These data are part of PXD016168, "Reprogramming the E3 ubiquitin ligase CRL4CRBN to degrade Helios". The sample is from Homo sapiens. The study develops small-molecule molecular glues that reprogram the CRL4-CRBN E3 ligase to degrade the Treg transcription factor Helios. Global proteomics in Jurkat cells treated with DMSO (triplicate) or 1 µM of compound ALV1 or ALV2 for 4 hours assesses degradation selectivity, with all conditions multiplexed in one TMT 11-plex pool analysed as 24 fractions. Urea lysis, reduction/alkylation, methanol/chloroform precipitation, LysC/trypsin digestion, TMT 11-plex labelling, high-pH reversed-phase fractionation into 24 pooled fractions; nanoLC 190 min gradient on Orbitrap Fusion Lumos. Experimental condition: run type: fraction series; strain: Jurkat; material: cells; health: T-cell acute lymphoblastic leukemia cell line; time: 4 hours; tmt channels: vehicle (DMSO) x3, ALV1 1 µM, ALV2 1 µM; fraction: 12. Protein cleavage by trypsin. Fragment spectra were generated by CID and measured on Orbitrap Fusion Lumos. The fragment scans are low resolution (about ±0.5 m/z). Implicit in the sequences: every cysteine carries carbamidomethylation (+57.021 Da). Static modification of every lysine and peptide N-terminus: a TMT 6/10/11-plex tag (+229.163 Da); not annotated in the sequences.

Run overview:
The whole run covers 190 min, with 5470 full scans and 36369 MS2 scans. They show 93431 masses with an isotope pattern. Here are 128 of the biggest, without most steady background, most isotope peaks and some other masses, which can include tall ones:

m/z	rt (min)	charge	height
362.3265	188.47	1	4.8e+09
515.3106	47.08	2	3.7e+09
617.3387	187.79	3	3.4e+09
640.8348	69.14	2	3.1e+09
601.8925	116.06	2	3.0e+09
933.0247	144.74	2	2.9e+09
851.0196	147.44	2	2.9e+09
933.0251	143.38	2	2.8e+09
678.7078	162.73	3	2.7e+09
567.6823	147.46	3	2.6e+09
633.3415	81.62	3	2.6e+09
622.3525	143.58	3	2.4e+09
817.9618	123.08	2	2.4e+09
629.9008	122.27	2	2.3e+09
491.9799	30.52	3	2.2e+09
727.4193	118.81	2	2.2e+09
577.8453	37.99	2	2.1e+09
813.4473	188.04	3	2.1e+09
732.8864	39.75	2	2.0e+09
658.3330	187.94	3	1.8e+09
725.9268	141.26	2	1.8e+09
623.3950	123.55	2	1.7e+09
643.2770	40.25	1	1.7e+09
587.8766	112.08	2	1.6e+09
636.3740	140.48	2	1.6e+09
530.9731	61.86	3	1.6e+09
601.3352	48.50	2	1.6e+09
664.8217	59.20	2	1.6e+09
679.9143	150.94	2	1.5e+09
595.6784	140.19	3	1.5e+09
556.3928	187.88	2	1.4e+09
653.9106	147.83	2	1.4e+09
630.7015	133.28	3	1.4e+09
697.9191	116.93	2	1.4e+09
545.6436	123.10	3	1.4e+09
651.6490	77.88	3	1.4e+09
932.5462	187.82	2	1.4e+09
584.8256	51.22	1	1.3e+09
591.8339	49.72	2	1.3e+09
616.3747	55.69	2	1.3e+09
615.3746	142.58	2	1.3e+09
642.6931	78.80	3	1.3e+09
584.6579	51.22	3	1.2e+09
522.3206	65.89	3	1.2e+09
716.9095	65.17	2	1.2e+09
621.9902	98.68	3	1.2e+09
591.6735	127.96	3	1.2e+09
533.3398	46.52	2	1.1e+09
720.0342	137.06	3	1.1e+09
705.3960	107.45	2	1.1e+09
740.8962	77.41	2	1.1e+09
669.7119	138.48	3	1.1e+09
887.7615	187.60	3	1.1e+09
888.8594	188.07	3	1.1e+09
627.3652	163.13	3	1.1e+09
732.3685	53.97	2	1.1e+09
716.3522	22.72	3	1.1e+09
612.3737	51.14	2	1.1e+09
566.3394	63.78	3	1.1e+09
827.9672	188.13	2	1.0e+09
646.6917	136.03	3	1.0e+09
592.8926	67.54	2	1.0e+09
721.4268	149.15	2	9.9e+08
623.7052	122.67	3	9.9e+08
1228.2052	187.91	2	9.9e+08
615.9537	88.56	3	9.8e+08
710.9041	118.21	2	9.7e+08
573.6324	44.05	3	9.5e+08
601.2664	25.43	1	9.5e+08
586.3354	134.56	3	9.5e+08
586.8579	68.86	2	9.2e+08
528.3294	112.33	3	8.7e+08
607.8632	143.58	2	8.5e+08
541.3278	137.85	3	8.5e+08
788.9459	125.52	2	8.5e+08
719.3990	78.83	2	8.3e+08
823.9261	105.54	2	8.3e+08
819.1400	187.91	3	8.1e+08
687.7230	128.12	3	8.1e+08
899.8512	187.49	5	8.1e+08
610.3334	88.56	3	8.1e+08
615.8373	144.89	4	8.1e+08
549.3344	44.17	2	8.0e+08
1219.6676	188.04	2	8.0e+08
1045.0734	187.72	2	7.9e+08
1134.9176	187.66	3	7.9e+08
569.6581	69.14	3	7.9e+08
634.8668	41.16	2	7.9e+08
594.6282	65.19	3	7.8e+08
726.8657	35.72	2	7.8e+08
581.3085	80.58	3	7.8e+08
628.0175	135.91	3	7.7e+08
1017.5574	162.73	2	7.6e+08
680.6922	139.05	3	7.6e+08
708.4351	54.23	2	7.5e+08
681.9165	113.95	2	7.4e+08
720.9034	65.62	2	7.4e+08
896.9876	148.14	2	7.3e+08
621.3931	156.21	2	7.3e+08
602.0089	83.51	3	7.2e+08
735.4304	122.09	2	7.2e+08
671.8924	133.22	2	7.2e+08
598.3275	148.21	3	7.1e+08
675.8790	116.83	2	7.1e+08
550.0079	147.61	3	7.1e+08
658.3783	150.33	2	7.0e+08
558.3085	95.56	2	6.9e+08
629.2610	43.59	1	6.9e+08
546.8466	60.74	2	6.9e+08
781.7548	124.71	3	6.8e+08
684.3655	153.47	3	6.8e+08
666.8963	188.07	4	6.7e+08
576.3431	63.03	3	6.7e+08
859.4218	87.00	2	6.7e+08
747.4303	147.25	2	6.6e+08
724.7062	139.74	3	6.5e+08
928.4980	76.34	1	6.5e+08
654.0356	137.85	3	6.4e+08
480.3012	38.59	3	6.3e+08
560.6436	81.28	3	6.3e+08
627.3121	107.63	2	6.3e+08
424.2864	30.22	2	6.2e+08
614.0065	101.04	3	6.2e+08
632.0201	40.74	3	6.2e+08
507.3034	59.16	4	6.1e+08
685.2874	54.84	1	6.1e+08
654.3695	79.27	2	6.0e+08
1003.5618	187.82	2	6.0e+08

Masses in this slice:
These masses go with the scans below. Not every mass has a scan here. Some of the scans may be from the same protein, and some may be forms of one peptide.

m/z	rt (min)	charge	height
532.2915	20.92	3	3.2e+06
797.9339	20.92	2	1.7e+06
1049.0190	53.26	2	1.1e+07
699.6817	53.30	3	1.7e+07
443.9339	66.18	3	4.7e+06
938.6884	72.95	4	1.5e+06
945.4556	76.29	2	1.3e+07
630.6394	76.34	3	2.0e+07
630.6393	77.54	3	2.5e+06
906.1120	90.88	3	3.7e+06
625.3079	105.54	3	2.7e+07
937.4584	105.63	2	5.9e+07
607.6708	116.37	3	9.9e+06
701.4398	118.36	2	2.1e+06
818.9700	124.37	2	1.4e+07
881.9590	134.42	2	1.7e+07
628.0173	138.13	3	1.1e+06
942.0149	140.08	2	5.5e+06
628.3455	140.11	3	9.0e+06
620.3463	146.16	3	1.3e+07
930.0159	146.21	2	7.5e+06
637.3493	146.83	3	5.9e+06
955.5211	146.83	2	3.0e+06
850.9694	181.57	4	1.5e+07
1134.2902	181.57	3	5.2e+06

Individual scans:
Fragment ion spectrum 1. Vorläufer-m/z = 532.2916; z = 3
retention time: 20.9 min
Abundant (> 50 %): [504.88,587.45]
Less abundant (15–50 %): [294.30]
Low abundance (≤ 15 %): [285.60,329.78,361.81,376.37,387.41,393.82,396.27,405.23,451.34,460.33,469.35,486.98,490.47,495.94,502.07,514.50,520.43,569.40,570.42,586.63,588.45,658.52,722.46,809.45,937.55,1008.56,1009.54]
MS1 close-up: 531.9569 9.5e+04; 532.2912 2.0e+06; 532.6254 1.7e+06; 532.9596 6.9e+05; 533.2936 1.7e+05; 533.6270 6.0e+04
Putative peptide: GGYAGSSQAPNK
Match confidence: 99%
Source protein: Ubiquitin-associated protein 2 (UBAP2, Q5T6F2)
Peaks accounted for: 294.30: y3^2+, 329.78: y4^2+, 361.81: b6^2+, 376.37: y1, 396.27: b7-18^2+, 460.33: b8-18^2+, 469.35: b8^2+, 490.47: y2, 495.94: b9-18^2+, 504.88: b9^2+, 587.45: y3, 588.45: y3 13C, 658.52: y4, 722.46: b6, 809.45: b7, 937.55: b8, 1008.56: b9, 1009.54: b9 13C

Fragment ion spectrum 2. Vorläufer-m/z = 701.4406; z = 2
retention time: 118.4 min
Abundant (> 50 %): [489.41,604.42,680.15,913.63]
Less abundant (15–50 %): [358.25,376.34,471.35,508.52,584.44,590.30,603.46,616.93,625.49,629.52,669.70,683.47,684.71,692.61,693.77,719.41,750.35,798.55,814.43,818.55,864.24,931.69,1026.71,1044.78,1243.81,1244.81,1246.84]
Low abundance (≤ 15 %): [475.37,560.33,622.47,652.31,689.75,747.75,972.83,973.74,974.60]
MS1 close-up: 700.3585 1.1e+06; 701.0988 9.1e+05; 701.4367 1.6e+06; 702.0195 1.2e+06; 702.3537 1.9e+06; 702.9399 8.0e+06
Putative peptide: QLIVDDLK
Match confidence: 99%
Source protein: Protein sprouty homolog 1 (SPRY1, O43609)
Peaks accounted for: 358.25: b1, 376.34: y1, 471.35: b2, 489.41: y2, 584.44: b3, 604.42: y3, 683.47: b4, 692.61: p-18^2+, 719.41: y4, 798.55: b5, 818.55: y5, 913.63: b6, 931.69: y6, 1026.71: b7 or y7-18, 1044.78: y7

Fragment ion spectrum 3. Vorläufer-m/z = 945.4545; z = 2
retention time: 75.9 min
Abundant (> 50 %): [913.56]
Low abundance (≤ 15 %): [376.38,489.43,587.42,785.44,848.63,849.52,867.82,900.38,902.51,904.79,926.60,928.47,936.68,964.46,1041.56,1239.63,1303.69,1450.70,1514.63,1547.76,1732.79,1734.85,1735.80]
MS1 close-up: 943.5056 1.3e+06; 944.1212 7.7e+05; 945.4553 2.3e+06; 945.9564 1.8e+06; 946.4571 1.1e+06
Putative peptide: IEDM[Oxidation]DDNCYLK
Match confidence: 99%
Source protein: CD48 antigen (CD48, P09326)
Peaks accounted for: 376.38: y1, 489.43: y2, 587.42: b3, 849.52: b5, 926.60: y5, 936.68: p-18^2+, 964.46: b6, 1041.56: y6, 1303.69: y8, 1514.63: b10, 1547.76: y10

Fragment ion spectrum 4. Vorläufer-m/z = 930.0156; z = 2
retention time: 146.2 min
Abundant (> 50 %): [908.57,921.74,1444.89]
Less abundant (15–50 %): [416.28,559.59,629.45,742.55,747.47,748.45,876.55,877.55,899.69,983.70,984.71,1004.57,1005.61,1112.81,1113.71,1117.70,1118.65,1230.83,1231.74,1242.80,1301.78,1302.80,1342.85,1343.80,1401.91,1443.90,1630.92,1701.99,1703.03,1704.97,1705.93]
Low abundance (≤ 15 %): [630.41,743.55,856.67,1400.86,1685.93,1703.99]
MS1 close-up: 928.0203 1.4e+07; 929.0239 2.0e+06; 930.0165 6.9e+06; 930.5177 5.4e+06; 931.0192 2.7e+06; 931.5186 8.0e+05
Putative peptide: WTTEEQLLAVQGVR
Match confidence: 99%
Source protein: REST corepressor 3 (RCOR3, Q9P2K3)
Peaks accounted for: 416.28: b1, 629.45: y6, 630.41: y6 13C, 742.55: y7, 743.55: y7 13C, 747.47: b4, 876.55: b5, 983.70: y9, 1004.57: b6, 1112.81: y10, 1117.70: b7, 1230.83: b8, 1301.78: b9, 1342.85: y12, 1400.86: b10, 1443.90: y13

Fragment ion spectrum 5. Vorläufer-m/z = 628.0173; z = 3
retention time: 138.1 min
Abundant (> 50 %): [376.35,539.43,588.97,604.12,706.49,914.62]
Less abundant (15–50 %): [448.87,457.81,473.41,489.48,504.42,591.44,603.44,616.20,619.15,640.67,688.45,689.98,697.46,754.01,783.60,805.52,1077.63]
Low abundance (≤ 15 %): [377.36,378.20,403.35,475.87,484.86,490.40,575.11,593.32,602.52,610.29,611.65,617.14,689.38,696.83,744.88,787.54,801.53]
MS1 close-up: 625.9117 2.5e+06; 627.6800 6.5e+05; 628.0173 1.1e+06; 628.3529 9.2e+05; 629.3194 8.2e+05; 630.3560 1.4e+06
Putative peptide: EPFPTIYVDSQK
Match confidence: 99%
Source protein: Asparagine--tRNA ligase, cytoplasmic (NARS1, O43776)
Peaks accounted for: 376.35: y1, 377.36: y1 13C, 403.35: y5^2+, 448.87: b6-18^2+, 457.81: b6^2+, 475.87: y6-18^2+, 484.86: y6^2+, 504.42: y2, 539.43: b7^2+, 588.97: b8^2+, 591.44: y3, 603.44: b3, 640.67: y9^2+, 688.45: y4-18, 689.38: y4-18 13C, 689.98: b10^2+, 706.49: y4, 754.01: b11^2+, 787.54: y5-18, 801.53: b5, 805.52: y5, 914.62: b6, 1077.63: b7

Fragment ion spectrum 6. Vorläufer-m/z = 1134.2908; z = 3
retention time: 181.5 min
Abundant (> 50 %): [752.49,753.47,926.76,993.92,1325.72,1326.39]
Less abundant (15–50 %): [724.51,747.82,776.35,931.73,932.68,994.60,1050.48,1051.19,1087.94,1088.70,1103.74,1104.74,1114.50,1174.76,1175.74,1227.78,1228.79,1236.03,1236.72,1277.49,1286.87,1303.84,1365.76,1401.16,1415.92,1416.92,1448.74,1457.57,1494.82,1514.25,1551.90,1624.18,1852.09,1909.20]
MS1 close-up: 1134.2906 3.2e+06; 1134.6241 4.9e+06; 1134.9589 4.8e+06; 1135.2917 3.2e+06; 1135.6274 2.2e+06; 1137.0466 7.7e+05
Putative peptide: NYSGTPPPALHEGPPLQLQAGDTVELLK
Match confidence: 90%
Source protein: Guanine nucleotide exchange factor VAV3 (VAV3, Q9UKW4)
Peaks accounted for: 724.51: a5, 747.82: b12^2+, 752.49: b5, 753.47: b5 13C, 776.35: b13^2+, 931.73: y6, 932.68: y6 13C, 993.92: b17^2+, 1050.48: b18^2+, 1087.94: y18^2+, 1103.74: y8, 1104.74: y8 13C, 1114.50: b19^2+, 1174.76: y9, 1227.78: b10, 1236.03: b22^2+, 1325.72: y23^2+, 1415.92: y11, 1416.92: y11 13C

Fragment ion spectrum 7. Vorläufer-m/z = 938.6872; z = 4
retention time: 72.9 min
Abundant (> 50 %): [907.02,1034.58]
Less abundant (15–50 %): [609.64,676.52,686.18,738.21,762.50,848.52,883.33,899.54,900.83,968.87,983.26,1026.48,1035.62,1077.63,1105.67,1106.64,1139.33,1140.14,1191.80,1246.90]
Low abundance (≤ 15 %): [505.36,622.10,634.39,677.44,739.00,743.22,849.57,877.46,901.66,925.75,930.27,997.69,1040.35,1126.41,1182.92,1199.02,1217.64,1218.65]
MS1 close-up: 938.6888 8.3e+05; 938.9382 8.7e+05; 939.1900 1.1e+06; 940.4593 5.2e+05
Putative peptide: AFLDGDADAHQNNSTSSNSDSGIGNFHQEEK with an M+1 precursor
Match confidence: 35%
Runners-up: AFLDGDADAHQN[Deamidated]NSTSSNSDSGIGNFHQEEK, probability 15%; AFLDGDADAHQNNSTSSN[Deamidated]SDSGIGNFHQEEK, probability 10%; AFLDGDADAHQNNSTSSNSDSGIGN[Deamidated]FHQEEK, probability 5%
Source protein: Regulator of G-protein signaling 12 (RGS12, O14924), if the peptide is right
Peaks accounted for under the best match: 505.36: y2, 622.10: b10^2+, 634.39: y3, 676.52: b4, 677.44: b4 13C, 686.18: b11^2+, 738.21: y11^2+, 743.22: b12^2+, 762.50: y4, 848.52: b6, 849.57: b6 13C, 899.54: y5, 983.26: y16^2+, 1034.58: b8, 1035.62: b8 13C, 1105.67: b9, 1106.64: b9 13C, 1139.33: b20^2+, 1217.64: y8, 1218.65: y8 13C

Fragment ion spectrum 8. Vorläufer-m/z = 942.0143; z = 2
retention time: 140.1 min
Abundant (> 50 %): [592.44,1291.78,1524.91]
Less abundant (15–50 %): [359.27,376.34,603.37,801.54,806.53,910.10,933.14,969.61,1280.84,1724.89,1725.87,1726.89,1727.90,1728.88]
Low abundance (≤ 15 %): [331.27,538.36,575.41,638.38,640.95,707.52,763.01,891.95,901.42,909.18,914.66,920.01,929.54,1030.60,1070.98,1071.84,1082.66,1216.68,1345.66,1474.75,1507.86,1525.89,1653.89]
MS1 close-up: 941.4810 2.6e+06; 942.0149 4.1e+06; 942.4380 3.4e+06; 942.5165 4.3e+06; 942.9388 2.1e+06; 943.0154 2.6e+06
Against scan 5, this peptide measures about 0.98 Da heavier. Recurring here: that scan's b3, b5, b6, y1 and y9^2+.
Putative peptide: EPFPTIYVDSQ[Deamidated]K
Match confidence: 95%
Source protein: Asparagine--tRNA ligase, cytoplasmic (NARS1, O43776)
Peaks accounted for: 331.27: a1, 359.27: b1, 376.34: y1, 575.41: a3 or y3-17, 592.44: y3, 603.37: b3, 640.95: y9^2+, 707.52: y4, 763.01: y11^2+, 801.54: b5, 806.53: y5, 914.66: b6, 933.14: p-18^2+, 969.61: y6, 1082.66: y7, 1280.84: y9, 1291.78: b9, 1507.86: b11, 1524.91: y11, 1525.89: y11 13C

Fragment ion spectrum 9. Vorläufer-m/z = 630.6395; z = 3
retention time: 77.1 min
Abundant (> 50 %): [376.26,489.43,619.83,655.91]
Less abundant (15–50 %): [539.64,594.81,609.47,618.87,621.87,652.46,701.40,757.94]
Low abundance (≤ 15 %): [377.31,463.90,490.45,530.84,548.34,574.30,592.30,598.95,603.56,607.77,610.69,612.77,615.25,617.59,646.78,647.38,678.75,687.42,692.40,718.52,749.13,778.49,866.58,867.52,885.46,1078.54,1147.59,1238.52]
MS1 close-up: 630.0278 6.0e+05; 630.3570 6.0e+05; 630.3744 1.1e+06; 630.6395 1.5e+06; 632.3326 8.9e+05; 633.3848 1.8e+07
Putative peptide: IEDM[Oxidation]DDNCYLK
Match confidence: 99%
Source protein: CD48 antigen (CD48, P09326)
Peaks accounted for: 376.26: y1, 377.31: y1 13C, 463.90: y5^2+, 489.43: y2, 490.45: y2 13C, 530.84: b7-18^2+, 539.64: b7^2+, 619.83: b8^2+, 652.46: y3, 692.40: b9-18^2+, 701.40: b9^2+, 749.13: b10-18^2+, 757.94: b10^2+, 1078.54: b7, 1238.52: b8

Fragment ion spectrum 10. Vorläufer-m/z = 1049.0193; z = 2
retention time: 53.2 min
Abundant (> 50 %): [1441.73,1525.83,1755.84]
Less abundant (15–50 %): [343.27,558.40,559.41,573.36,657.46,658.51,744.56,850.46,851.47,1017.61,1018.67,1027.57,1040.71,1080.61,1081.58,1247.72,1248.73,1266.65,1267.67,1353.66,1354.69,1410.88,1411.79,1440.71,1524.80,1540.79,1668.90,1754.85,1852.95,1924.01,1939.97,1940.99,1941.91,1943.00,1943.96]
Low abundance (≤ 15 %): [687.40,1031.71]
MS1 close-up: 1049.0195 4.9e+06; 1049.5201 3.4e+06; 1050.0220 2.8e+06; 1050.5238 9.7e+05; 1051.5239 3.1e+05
Putative peptide: ISQVSSGETEYNPTEAR
Match confidence: 99%
Source protein: Neurobeachin-like protein 2 (NBEAL2, Q6ZNJ1)
Peaks accounted for: 343.27: b1, 558.40: b3, 559.41: b3 13C, 573.36: y5, 657.46: b4, 658.51: b4 13C, 687.40: y6, 744.56: b5, 850.46: y7, 1017.61: b8, 1080.61: y9, 1247.72: b10, 1266.65: y11, 1353.66: y12, 1410.88: b11, 1440.71: y13, 1524.80: b12, 1754.85: y16

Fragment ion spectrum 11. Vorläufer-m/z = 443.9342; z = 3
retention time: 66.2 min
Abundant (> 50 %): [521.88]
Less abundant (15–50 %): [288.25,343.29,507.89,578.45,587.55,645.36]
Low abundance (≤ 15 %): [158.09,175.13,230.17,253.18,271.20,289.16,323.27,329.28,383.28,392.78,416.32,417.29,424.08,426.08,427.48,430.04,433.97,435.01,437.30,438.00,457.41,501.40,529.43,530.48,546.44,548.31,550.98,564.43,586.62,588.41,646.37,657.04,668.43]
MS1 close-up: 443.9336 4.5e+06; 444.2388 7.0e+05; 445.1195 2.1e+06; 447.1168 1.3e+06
Putative peptide: VSIRPMELR
Match confidence: 99%
Source protein: Neurobeachin-like protein 2 (NBEAL2, Q6ZNJ1)
Peaks accounted for: 175.13: y1, 271.20: y2-17, 288.25: y2, 323.27: y5^2+, 329.28: b1, 343.29: b4^2+, 416.32: b2, 457.41: b6^2+, 521.88: b7^2+, 529.43: b3, 530.48: b3 13C, 548.31: y4, 578.45: b8^2+, 645.36: y5, 646.37: y5 13C, 668.43: b4-17

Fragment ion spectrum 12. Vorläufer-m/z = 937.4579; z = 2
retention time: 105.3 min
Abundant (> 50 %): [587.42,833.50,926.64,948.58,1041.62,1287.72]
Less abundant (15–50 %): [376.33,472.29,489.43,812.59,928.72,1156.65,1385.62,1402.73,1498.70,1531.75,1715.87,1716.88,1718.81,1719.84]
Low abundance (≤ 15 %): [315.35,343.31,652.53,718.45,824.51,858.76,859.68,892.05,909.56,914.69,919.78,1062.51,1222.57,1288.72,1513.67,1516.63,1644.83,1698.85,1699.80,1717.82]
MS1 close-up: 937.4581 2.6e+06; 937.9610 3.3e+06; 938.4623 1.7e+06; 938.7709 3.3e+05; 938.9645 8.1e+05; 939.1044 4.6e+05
Compared with scan 3, this peptide measures about 15.99 Da lighter. Shared peaks include that scan's b3, y1, y2, y5 and y6. Shifted by that mass: scan 3's b5 to 833.50, b6 to 948.58, b10 to 1498.70, y8 to 1287.72, y10 to 1531.75.
Putative peptide: IEDMDDNCYLK
Match confidence: 99%
Source protein: CD48 antigen (CD48, P09326)
Peaks accounted for: 315.35: a1, 343.31: b1, 376.33: y1, 472.29: b2, 489.43: y2, 587.42: b3, 652.53: y3, 718.45: b4, 812.59: y4, 833.50: b5, 909.56: y5-17, 926.64: y5, 928.72: p-18^2+, 948.58: b6, 1041.62: y6, 1062.51: b7, 1156.65: y7, 1222.57: b8, 1287.72: y8, 1288.72: y8 13C, 1385.62: b9, 1402.73: y9, 1498.70: b10, 1513.67: y10-18, 1531.75: y10

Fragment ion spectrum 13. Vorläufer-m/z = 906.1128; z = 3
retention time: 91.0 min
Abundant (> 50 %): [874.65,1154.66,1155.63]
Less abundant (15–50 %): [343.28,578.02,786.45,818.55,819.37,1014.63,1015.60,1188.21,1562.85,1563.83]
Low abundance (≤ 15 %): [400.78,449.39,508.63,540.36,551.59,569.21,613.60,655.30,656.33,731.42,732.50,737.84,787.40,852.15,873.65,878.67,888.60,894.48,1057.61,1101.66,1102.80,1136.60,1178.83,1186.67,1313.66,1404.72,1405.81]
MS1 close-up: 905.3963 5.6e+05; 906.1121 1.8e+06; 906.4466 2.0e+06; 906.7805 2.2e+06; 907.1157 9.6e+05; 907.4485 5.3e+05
Putative peptide: IPYQSPVSSSESAPGTIMN[Deamidated]GHGGGR
Match confidence: 98%
Source protein: Ubiquitin-associated protein 2 (UBAP2, Q5T6F2)
Peaks accounted for: 343.28: b1, 540.36: y6, 551.59: b8^2+, 578.02: y12^2+, 613.60: y13^2+, 655.30: y7, 731.42: b4, 732.50: b4 13C, 786.45: y8, 787.40: y8 13C, 818.55: b5, 852.15: y18^2+, 1014.63: b7, 1015.60: b7 13C, 1057.61: y11 or y22^2+, 1101.66: b8, 1136.60: y12-18, 1154.66: y12, 1155.63: y12 13C, 1178.83: y24-18^2+, 1404.72: b11, 1562.85: b13

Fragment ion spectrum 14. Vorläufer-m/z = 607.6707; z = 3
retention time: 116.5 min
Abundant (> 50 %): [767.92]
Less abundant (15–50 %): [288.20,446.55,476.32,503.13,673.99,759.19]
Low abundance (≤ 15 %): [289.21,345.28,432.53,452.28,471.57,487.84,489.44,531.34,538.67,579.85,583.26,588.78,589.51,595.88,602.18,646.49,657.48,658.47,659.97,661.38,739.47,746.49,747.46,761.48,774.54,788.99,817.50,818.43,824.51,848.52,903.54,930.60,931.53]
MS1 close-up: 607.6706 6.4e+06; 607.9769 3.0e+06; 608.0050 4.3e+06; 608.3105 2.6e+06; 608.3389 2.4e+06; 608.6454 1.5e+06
Putative peptide: LGAWPHLANGTADLR
Match confidence: 99%
Source protein: Neurobeachin-like protein 2 (NBEAL2, Q6ZNJ1)
Peaks accounted for: 288.20: y2, 446.55: b6^2+, 503.13: b7^2+, 538.67: b8^2+, 657.48: b4, 746.49: y7, 747.46: y7 13C, 817.50: y8, 930.60: y9

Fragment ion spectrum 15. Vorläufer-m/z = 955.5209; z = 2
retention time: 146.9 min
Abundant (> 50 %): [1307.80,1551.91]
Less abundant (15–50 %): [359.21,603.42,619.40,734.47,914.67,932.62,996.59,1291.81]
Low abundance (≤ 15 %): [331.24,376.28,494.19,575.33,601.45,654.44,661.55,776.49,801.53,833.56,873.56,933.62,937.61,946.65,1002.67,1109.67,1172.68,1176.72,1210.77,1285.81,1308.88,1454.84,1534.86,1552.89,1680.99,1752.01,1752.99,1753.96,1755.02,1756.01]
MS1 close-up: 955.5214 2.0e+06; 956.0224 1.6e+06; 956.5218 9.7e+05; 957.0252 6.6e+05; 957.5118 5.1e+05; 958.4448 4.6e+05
Against scan 5, this peptide measures about 28.00 Da heavier. The peaks in common include scan 5's b3, b5, b6 and y1. Moved by the same mass, divided by the ion's charge: that scan's y3 to 619.40, y4 to 734.47, y5 to 833.56, y9^2+ to 654.44.
Putative peptide: EPFPTIYVDS[Formyl]QK
Match confidence: 90%
Source protein: Asparagine--tRNA ligase, cytoplasmic (NARS1, O43776)
Peaks accounted for: 331.24: a1, 359.21: b1, 376.28: y1, 575.33: a3, 601.45: y3-18, 603.42: b3, 619.40: y3, 654.44: y9^2+, 734.47: y4, 776.49: y11^2+, 801.53: b5, 833.56: y5, 914.67: b6, 946.65: p-18^2+, 996.59: y6, 1109.67: y7, 1176.72: b8, 1210.77: y8, 1291.81: b9, 1307.80: y9, 1308.88: y9 13C, 1454.84: y10, 1551.91: y11, 1552.89: y11 13C

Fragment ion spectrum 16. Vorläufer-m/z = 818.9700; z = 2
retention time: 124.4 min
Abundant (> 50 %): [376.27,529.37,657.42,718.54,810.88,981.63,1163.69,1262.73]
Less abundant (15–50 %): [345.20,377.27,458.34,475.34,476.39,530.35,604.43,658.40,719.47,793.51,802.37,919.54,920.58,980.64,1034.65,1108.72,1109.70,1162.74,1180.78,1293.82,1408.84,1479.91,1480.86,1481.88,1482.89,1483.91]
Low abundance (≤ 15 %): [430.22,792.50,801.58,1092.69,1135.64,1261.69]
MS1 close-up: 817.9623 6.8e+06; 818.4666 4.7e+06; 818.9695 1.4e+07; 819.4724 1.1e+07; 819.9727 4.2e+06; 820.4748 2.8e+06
Putative peptide: DLAQYVNEVK
Match confidence: 99%
Source protein: Guanine nucleotide exchange factor VAV3 (VAV3, Q9UKW4)
Peaks accounted for: 345.20: b1, 376.27: y1, 377.27: y1 13C, 430.22: a2, 458.34: b2, 475.34: y2, 529.37: b3, 530.35: b3 13C, 604.43: y3, 657.42: b4, 718.54: y4, 792.50: a5, 802.37: b5-18, 919.54: b6, 980.64: y6, 1108.72: y7, 1162.74: b8 or y8-17, 1261.69: b9

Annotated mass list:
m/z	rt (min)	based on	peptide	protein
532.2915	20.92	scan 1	GGYAGSSQAPNK	UBAP2
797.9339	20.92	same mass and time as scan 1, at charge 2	GGYAGSSQAPNK	UBAP2
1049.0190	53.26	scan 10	ISQVSSGETEYNPTEAR	NBEAL2
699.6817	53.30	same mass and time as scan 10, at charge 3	ISQVSSGETEYNPTEAR	NBEAL2
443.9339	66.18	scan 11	VSIRPMELR	NBEAL2
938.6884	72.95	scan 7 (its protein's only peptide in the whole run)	AFLDGDADAHQNNSTSSNSDSGIGNFHQEEK with an M+1 precursor (only a guess)	RGS12, if the peptide is right (rests on one peptide)
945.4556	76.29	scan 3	IEDM[Oxidation]DDNCYLK	CD48
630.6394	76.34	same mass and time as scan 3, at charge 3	IEDM[Oxidation]DDNCYLK	CD48
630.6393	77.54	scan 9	IEDM[Oxidation]DDNCYLK	CD48
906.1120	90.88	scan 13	IPYQSPVSSSESAPGTIMN[Deamidated]GHGGGR	UBAP2
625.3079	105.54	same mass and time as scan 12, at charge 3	IEDMDDNCYLK	CD48
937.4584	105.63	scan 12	IEDMDDNCYLK	CD48
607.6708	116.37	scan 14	LGAWPHLANGTADLR	NBEAL2
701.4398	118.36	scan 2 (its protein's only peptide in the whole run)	QLIVDDLK	SPRY1 (rests on one peptide)
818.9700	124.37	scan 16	DLAQYVNEVK	VAV3
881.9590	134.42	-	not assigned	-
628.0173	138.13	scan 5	EPFPTIYVDSQK	NARS1
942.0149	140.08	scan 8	EPFPTIYVDSQ[Deamidated]K	NARS1
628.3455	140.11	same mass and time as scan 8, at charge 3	EPFPTIYVDSQ[Deamidated]K	NARS1
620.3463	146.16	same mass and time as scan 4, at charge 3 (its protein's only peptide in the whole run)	WTTEEQLLAVQGVR	RCOR3 (rests on one peptide)
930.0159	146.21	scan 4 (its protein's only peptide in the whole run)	WTTEEQLLAVQGVR	RCOR3 (rests on one peptide)
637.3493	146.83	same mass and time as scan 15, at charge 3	EPFPTIYVDS[Formyl]QK	NARS1
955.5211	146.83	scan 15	EPFPTIYVDS[Formyl]QK	NARS1
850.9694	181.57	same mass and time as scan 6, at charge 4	NYSGTPPPALHEGPPLQLQAGDTVELLK	VAV3
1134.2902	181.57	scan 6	NYSGTPPPALHEGPPLQLQAGDTVELLK	VAV3

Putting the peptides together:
- Scans 1 and 13: 2 peptides of Ubiquitin-associated protein 2 (UBAP2, Q5T6F2). These scans cover residues 626-650 and 982-993 of its 1119 residues.
- Scans 6 and 16: 2 peptides of Guanine nucleotide exchange factor VAV3 (VAV3, Q9UKW4). These scans cover residues 363-372 and 602-629 of its 847 residues.
- Scans 10, 11 and 14: 3 peptides of Neurobeachin-like protein 2 (NBEAL2, Q6ZNJ1). These scans cover residues 526-534, 1560-1574 and 2738-2754 of its 2754 residues.